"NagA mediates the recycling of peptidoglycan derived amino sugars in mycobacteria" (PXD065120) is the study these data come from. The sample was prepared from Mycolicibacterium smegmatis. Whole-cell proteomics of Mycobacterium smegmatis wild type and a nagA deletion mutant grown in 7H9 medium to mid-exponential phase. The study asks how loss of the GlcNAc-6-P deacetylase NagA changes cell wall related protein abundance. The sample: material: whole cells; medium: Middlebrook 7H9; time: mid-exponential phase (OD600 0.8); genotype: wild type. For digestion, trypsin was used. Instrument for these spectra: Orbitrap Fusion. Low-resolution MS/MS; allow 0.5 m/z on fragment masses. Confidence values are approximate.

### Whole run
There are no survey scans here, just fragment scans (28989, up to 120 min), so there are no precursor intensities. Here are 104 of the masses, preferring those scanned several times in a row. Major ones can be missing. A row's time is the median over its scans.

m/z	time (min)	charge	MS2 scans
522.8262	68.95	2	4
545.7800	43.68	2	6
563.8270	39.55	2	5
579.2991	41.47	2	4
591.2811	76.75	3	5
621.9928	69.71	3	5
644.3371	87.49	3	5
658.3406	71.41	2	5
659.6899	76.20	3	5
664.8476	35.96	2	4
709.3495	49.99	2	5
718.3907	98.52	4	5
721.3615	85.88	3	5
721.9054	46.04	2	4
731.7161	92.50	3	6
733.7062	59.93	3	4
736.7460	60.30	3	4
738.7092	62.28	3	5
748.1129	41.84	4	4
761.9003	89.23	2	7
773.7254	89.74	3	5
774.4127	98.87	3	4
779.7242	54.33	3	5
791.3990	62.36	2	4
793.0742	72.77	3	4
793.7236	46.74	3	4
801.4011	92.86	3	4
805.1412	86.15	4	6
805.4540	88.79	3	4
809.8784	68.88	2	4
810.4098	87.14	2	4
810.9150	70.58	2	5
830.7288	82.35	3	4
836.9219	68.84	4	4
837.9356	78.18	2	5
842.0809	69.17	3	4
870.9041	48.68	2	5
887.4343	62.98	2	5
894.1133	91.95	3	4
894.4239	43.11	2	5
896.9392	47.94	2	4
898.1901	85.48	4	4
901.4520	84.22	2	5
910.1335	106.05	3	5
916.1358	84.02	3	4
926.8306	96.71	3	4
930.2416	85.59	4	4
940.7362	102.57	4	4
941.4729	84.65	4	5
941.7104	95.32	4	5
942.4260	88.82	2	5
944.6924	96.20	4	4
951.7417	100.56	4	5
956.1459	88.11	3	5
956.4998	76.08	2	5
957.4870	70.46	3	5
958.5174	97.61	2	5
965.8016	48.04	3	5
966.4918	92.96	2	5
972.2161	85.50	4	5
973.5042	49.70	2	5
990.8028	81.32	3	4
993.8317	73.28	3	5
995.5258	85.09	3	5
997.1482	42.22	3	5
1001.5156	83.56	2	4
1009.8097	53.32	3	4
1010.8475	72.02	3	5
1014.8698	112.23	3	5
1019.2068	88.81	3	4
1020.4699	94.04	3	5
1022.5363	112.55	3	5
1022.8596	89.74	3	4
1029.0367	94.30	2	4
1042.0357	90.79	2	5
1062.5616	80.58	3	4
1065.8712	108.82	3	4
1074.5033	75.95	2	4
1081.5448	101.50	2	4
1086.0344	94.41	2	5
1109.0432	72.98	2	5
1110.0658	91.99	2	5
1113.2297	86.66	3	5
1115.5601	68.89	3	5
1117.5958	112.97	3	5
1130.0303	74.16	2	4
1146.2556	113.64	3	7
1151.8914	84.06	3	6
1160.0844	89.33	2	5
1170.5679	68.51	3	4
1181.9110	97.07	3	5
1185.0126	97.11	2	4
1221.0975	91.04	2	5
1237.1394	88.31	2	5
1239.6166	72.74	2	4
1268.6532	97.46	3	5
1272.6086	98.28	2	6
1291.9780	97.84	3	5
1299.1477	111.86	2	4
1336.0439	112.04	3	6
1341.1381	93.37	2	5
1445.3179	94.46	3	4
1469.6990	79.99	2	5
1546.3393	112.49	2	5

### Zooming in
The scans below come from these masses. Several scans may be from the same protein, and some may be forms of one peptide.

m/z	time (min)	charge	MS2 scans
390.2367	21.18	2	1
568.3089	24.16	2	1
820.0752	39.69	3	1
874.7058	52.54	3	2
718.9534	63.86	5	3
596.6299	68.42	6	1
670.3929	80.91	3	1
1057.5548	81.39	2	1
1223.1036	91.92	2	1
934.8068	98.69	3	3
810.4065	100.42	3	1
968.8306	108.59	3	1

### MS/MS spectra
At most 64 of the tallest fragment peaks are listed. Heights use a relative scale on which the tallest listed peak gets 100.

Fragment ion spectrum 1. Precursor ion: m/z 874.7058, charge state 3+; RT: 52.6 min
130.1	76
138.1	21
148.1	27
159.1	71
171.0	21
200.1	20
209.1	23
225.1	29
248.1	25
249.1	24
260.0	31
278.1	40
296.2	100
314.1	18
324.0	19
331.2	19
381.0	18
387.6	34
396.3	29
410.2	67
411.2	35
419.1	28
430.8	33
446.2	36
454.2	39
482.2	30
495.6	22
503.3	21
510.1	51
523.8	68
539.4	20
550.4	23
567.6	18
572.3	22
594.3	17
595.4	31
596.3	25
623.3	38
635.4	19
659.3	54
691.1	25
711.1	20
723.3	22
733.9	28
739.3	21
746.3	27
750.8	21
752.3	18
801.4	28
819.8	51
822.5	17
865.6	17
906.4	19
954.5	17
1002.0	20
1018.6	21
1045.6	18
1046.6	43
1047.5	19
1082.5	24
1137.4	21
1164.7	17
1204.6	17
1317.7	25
Ranked matches:
- ASHWLSHAQWTDNWNEHGTDTE	almost certain
Protein: N5-carboxyaminoimidazole ribonucleotide synthase (purK, I7FHE6)
Fragment assignments: 130.1 (y1-H2O+); 148.1 (y1+); 249.1 (y2+); 278.1 (b3-H2O+); 296.2 (b3+); 410.2 (b7++); 446.2 (b8++); 454.2 (a4+); 482.2 (b4+); 510.1 (b9++); 595.4 (b5+); 659.3 (y6+); 711.1 (b12++); 801.4 (b7-H2O+); 1018.6 (b9+); 1204.6 (b10+)

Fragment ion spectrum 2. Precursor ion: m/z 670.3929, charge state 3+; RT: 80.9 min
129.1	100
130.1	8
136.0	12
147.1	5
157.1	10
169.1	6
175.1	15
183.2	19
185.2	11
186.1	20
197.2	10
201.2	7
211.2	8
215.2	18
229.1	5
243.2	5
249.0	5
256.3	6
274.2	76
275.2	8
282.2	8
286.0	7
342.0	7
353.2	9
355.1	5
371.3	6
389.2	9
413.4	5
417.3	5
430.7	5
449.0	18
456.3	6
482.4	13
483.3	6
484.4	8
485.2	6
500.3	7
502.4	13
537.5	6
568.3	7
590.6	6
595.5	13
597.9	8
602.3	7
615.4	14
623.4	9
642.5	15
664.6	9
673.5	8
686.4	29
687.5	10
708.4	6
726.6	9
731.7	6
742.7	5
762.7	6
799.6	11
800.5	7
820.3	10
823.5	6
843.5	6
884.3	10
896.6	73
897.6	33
Ranked matches:
- ELKELLDSGKPLALIDVR	almost certain
Protein: Probable adenylyltransferase/sulfurtransferase MoeZ (MSMEG_1937, A0QTR5)
Fragment assignments: 157.1 (y1-H2O+); 175.1 (y1+); 186.1 (b3++); 215.2 (a2+); 243.2 (b2+); 256.3 (y2-H2O+); 274.2 (y2+); 353.2 (b3-H2O+); 389.2 (y3+); 449.0 (y8++); 484.4 (b9-H2O++ or y4-H2O+); 500.3 (b4+); 502.4 (y4+); 615.4 (y5+); 642.5 (y12++); 664.6 (p-H2O+++); 686.4 (y6+); 687.5 (y6+ M+1); 708.4 (b6-H2O+); 799.6 (y7+); 800.5 (y7+ M+1); 820.3 (y15++); 823.5 (b7-H2O+); 884.3 (y16++); 896.6 (y8+); 897.6 (y8+ M+1)

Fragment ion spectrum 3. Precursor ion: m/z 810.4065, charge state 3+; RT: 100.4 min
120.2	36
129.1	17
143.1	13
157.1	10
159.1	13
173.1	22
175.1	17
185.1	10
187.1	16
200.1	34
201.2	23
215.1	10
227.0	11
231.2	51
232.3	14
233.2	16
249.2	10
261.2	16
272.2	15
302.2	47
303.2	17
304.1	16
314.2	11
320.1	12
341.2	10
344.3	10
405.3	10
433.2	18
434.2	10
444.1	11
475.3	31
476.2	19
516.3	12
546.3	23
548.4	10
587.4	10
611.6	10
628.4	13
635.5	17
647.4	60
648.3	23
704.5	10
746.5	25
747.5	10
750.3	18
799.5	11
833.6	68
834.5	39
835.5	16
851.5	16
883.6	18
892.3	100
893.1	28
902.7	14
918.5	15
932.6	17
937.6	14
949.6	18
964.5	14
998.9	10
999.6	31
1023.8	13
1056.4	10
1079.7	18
Ranked matches:
- AEIVVMSNVLGAPETPAMSLDER	highly likely
Protein: N5-carboxyaminoimidazole ribonucleotide synthase (purK, I7FHE6)
Fragment assignments: 157.1 (y1-H2O+); 173.1 (a2+); 175.1 (y1+); 314.2 (b3+); 750.3 (y6+); 918.5 (y8+); 949.6 (b19++); 1056.4 (b10+)

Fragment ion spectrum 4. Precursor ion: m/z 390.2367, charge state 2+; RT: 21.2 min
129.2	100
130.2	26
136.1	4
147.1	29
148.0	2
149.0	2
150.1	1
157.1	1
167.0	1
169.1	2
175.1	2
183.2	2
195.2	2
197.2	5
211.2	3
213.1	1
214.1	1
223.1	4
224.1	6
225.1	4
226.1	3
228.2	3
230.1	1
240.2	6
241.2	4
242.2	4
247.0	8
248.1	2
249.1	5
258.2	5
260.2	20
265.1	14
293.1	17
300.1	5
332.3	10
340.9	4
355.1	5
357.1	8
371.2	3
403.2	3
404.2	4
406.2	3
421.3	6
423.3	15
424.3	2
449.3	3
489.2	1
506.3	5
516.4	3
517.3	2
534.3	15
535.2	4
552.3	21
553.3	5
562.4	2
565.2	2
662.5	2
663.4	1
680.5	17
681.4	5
Ranked matches:
- EPVPPLK	highly likely
Protein: Integral membrane protein (MSMEI_5635, I7FL92)
Fragment assignments: 129.2 (y1-H2O+); 147.1 (y1+); 242.2 (y2-H2O+); 260.2 (y2+); 357.1 (y3+); 423.3 (b4+); 424.3 (b4+ M+1)

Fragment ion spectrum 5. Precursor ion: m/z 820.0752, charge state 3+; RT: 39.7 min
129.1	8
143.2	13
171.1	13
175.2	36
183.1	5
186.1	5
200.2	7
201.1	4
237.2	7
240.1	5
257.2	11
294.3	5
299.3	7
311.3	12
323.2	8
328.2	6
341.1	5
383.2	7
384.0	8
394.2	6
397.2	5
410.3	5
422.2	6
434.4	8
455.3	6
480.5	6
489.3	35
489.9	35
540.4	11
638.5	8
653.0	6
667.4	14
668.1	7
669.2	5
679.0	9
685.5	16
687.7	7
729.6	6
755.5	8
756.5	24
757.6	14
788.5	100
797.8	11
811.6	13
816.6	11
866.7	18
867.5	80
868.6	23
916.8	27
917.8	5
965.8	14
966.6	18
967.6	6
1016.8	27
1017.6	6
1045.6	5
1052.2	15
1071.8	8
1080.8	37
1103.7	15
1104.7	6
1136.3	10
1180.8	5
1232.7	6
Ranked matches:
- VAQGATVVTFDHEHVPTEHLDR	almost certain
Protein: N5-carboxyaminoimidazole ribonucleotide synthase (purK, I7FHE6)
Fragment assignments: 143.2 (a2+); 171.1 (b2+); 175.2 (y1+); 299.3 (b3+); 328.2 (a4+); 410.3 (b5-NH3+); 434.4 (y7++); 540.4 (y4+); 685.5 (y11++); 816.6 (y13++); 866.7 (y14++); 867.5 (y7+); 868.6 (y7+ M+1); 916.8 (y15++); 966.6 (y8+); 967.6 (y8+ M+1); 1016.8 (y17++); 1052.2 (y18++); 1080.8 (y19++); 1103.7 (y9+); 1104.7 (y9+ M+1); 1232.7 (y10+)

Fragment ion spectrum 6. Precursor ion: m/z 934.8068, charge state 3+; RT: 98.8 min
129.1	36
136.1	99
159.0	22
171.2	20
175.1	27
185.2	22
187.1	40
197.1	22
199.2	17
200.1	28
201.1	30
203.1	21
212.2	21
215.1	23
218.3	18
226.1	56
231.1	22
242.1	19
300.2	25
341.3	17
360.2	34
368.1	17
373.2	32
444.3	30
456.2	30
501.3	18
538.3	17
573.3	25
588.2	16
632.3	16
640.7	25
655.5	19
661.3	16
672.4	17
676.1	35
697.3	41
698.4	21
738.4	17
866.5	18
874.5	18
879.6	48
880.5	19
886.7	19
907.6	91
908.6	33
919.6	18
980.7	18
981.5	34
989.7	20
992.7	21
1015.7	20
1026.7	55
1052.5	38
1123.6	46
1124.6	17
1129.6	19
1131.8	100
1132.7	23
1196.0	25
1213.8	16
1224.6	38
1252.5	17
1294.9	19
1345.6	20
Ranked matches:
- RLADLGAPIPQFAEVTAADEAQEFSR	almost certain
Protein: N5-carboxyaminoimidazole ribonucleotide synthase (purK, I7FHE6)
Fragment assignments: 129.1 (a1+); 171.2 (b3++); 175.1 (y1+); 242.1 (a2+); 341.3 (b3+); 456.2 (b4+); 538.3 (y4+); 640.7 (b12++); 676.1 (b13++); 697.3 (b7+); 698.4 (b7+ M+1); 866.5 (y7+); 907.6 (b9+); 908.6 (b9+ M+1); 981.5 (y8+); 1052.5 (y9+); 1123.6 (y10+); 1124.6 (y10+ M+1); 1224.6 (y11+)

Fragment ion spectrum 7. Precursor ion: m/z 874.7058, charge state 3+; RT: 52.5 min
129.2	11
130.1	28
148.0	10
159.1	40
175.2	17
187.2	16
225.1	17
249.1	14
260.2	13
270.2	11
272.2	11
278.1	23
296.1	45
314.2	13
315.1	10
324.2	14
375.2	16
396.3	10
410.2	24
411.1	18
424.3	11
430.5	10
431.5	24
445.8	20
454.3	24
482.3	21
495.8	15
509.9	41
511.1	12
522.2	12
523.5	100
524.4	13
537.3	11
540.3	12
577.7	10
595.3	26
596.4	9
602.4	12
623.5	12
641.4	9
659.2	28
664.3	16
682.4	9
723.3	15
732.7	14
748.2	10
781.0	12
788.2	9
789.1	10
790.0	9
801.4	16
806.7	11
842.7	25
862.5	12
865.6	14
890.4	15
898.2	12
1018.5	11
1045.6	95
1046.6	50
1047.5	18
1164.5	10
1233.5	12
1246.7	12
Same precursor as scan 1 and at about the same time. The peaks in common include scan 1's b4+, b5+, b7++, b8++, b9+, b9++, y1+ and y2+.
Ranked matches:
- ASHWLSHAQWTDNWNEHGTDTE	almost certain
Protein: N5-carboxyaminoimidazole ribonucleotide synthase (purK, I7FHE6)
Fragment assignments: 130.1 (y1-H2O+); 148.0 (y1+); 249.1 (y2+); 278.1 (b3-H2O+); 296.1 (b3+); 410.2 (b7++); 445.8 (b8++); 454.3 (a4+); 482.3 (b4+); 509.9 (b9++); 522.2 (y5+); 595.3 (b5+); 596.4 (b5+ M+1); 659.2 (y6+ or y11++); 664.3 (b6-H2O+); 682.4 (b6+); 788.2 (y7+); 801.4 (b7-H2O+); 890.4 (b8+); 1018.5 (b9+); 1164.5 (y19++)

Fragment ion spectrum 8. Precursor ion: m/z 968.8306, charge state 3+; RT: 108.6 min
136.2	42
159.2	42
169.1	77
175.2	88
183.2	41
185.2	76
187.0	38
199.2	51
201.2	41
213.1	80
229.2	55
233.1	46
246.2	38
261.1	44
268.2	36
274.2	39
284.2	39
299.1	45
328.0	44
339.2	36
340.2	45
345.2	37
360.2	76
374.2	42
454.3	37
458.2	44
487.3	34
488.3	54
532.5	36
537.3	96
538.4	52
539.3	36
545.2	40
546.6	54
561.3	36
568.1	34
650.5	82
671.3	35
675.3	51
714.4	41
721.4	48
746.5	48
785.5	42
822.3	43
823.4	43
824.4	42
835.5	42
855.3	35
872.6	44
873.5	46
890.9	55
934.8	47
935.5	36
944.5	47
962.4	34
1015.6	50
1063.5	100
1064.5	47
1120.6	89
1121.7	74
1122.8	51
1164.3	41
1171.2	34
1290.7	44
Ranked matches:
- DGIC(+57.02)VEVIAPAPDLPDDLAASAQQLGLR	highly likely
Protein: N5-carboxyaminoimidazole ribonucleotide synthase (purK, I7FHE6)
Fragment assignments: 175.2 (y1+); 345.2 (y3+); 458.2 (y4+); 545.2 (b5+); 714.4 (y6+); 785.5 (y7+); 872.6 (y8+); 890.9 (y17++)

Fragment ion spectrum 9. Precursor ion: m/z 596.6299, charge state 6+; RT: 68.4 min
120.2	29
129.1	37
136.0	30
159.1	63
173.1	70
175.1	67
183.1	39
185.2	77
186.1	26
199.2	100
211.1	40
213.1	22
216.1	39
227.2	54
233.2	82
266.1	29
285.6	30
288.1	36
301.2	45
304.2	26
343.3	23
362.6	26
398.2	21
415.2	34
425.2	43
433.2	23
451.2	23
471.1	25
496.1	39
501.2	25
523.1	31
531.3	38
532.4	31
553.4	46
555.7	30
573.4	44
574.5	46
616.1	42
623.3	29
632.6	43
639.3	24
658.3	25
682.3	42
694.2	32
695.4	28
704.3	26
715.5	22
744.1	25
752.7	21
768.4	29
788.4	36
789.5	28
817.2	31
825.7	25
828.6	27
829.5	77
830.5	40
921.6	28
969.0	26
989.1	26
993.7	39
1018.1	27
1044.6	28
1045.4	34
Ranked matches:
- ILVNELAMRPHNSGHWTMDGAVTSQFEQHLR	highly likely
Protein: N5-carboxyaminoimidazole ribonucleotide synthase (purK, I7FHE6)
Fragment assignments: 120.2 (immonium F); 159.1 (immonium W); 175.1 (y1+); 199.2 (a2+); 213.1 (y3++); 227.2 (b2+); 288.1 (y2+); 415.2 (y6++); 425.2 (y3+); 553.4 (y4+); 658.3 (y11++); 682.3 (y5+); 829.5 (y6+); 830.5 (y6+ M+1); 1044.6 (y8+ or b18++)

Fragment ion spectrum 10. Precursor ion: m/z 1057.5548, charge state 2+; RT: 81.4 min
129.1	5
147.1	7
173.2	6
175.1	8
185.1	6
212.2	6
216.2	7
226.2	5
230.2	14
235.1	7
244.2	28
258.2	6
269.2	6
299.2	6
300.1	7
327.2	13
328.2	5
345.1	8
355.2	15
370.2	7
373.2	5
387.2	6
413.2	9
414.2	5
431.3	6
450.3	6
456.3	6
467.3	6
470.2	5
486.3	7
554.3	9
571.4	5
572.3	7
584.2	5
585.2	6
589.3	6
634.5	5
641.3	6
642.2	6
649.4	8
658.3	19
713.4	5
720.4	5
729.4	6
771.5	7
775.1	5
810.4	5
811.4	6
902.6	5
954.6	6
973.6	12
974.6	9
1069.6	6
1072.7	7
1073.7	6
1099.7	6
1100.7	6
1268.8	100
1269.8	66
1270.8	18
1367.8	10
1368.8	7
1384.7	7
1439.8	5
Ranked matches:
- ASQTNSSAVPVVAMIGGGQLAR	highly likely
Protein: N5-carboxyaminoimidazole ribonucleotide synthase (purK, I7FHE6)
Fragment assignments: 175.1 (y1+); 269.2 (b3-H2O+); 370.2 (b4-H2O+); 470.2 (y4-NH3+); 571.4 (b6-H2O+); 572.3 (b6-NH3+); 589.3 (b6+); 641.3 (y7-NH3+); 658.3 (b7-H2O+ or y7+); 729.4 (b8-H2O+); 771.5 (y8+); 902.6 (y9+); 973.6 (y10+); 974.6 (y10+ M+1); 1072.7 (y11+); 1073.7 (y11+ M+1); 1268.8 (y13+); 1269.8 (y13+ M+1); 1367.8 (y14+); 1368.8 (y14+ M+1); 1439.8 (b15-NH3+)

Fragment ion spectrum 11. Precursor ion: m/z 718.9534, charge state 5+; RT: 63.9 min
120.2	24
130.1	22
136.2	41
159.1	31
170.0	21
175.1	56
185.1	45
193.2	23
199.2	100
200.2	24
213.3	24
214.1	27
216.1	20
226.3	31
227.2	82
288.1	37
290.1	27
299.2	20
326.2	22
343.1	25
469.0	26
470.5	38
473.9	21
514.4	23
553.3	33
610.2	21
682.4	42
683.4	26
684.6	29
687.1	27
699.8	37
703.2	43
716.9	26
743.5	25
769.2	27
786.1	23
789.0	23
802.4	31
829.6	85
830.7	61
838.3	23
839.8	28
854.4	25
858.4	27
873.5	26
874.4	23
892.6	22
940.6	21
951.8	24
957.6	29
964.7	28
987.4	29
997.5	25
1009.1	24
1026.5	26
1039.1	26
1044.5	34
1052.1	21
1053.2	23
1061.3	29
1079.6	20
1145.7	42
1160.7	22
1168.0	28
Relative to scan 9, the neutral mass is about 15.99 Da heavier. The peaks in common include that scan's b2+, y1+, y2+, y3++, y4+ and y6+.
Ranked matches:
- ILVNELAM(+15.99)RPHNSGHWTMDGAVTSQFEQHLR	more likely than not
- ILVNELAMRPHNSGHWTM(+15.99)DGAVTSQFEQHLR	less likely
Localization is not certain.
Protein: N5-carboxyaminoimidazole ribonucleotide synthase (purK, I7FHE6)
Fragment assignments for the first candidate: 120.2 (immonium F); 159.1 (immonium W); 175.1 (y1+); 199.2 (a2+); 213.3 (y3++); 227.2 (b2+); 288.1 (y2+); 326.2 (b3+); 553.3 (y4+); 682.4 (y5+ or b6+); 687.1 (y12++); 703.2 (b12++); 829.6 (y6+); 940.6 (y7-NH3+); 957.6 (y7+); 987.4 (b17++); 1026.5 (y8-H2O+); 1044.5 (y8+); 1145.7 (y9+)

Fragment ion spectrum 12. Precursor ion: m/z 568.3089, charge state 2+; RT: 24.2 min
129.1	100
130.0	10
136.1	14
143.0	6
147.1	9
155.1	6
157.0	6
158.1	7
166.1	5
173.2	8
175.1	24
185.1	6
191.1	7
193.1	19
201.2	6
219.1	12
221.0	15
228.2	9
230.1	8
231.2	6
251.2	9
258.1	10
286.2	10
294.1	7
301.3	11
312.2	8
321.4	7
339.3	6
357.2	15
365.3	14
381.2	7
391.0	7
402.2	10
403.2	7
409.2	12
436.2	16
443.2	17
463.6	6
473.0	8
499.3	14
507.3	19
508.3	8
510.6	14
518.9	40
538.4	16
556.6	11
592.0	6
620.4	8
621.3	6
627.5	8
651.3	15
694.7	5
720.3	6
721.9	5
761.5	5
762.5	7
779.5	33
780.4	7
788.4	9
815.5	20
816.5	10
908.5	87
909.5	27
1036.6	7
Ranked matches:
- VKEQIEAYR	almost certain
Protein: ESX-1 secretion system protein EccA1 (eccA1, A0QNI9)
Fragment assignments: 136.1 (immonium Y); 158.1 (y1-NH3+); 175.1 (y1+); 228.2 (b2+); 339.3 (b3-H2O+); 357.2 (b3+); 409.2 (y3+); 518.9 (y8++); 538.4 (y4+); 651.3 (y5+); 761.5 (y6-H2O+); 762.5 (y6-NH3+); 779.5 (y6+); 908.5 (y7+); 909.5 (y7+ M+1); 1036.6 (y8+)

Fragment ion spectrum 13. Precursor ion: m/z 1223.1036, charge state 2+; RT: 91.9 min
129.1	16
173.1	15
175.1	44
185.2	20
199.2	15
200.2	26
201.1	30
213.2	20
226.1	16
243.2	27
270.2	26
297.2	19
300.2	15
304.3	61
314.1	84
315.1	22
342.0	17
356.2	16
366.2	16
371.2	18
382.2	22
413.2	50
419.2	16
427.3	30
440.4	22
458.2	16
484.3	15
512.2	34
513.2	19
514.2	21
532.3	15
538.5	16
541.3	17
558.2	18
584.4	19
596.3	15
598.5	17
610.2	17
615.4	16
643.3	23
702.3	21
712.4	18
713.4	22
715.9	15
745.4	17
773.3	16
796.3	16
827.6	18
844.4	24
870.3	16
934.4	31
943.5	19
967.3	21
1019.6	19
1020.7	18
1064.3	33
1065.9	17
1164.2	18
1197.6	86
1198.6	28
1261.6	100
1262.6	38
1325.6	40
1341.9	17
Against scan 3, the neutral mass is about 15.99 Da heavier. Recurring here: that scan's b3+ and y1+. Moved by the same mass: that scan's y8+ to 934.4.
Ranked matches:
- AEIVVMSNVLGAPETPAM(+15.99)SLDER	almost certain
Protein: N5-carboxyaminoimidazole ribonucleotide synthase (purK, I7FHE6)
Fragment assignments: 173.1 (a2+); 175.1 (y1+); 201.1 (b2+); 304.3 (y2+); 314.1 (b3+); 413.2 (b4+); 419.2 (y3+); 484.3 (a5+); 512.2 (b5+); 514.2 (y4-H2O+); 532.3 (y4+); 615.4 (a6+); 643.3 (b6+); 702.3 (a7+); 712.4 (b7-H2O+); 844.4 (b8+); 934.4 (y8+); 943.5 (b9+); 1261.6 (y11+); 1262.6 (y11+ M+1)

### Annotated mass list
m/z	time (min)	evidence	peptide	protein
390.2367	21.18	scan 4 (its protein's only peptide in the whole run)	EPVPPLK	Integral membrane protein (I7FL92) (rests on one peptide)
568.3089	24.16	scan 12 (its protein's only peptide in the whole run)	VKEQIEAYR	eccA1 (rests on one peptide)
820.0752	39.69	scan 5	VAQGATVVTFDHEHVPTEHLDR	purK
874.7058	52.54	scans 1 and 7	ASHWLSHAQWTDNWNEHGTDTE	purK
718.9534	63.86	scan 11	ILVNELAM(+15.99)RPHNSGHWTMDGAVTSQFEQHLR (site uncertain)	purK
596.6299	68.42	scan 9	ILVNELAMRPHNSGHWTMDGAVTSQFEQHLR	purK
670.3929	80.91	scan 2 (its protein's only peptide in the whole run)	ELKELLDSGKPLALIDVR	Probable adenylyltransferase/sulfurtransferase MoeZ (A0QTR5) (rests on one peptide)
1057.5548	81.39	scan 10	ASQTNSSAVPVVAMIGGGQLAR	purK
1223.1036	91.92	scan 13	AEIVVMSNVLGAPETPAM(+15.99)SLDER	purK
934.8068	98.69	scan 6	RLADLGAPIPQFAEVTAADEAQEFSR	purK
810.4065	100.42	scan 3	AEIVVMSNVLGAPETPAMSLDER	purK
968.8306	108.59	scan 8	DGIC(+57.02)VEVIAPAPDLPDDLAASAQQLGLR	purK

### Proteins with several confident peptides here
- Scans 1, 3, 5, 6, 7, 8, 9, 10, 11 and 13: 7 peptides of N5-carboxyaminoimidazole ribonucleotide synthase (purK, I7FHE6). These scans cover residues 7-28, 73-94, 121-146, 225-252, 275-305, 319-341 and 390-411 of its 411 residues.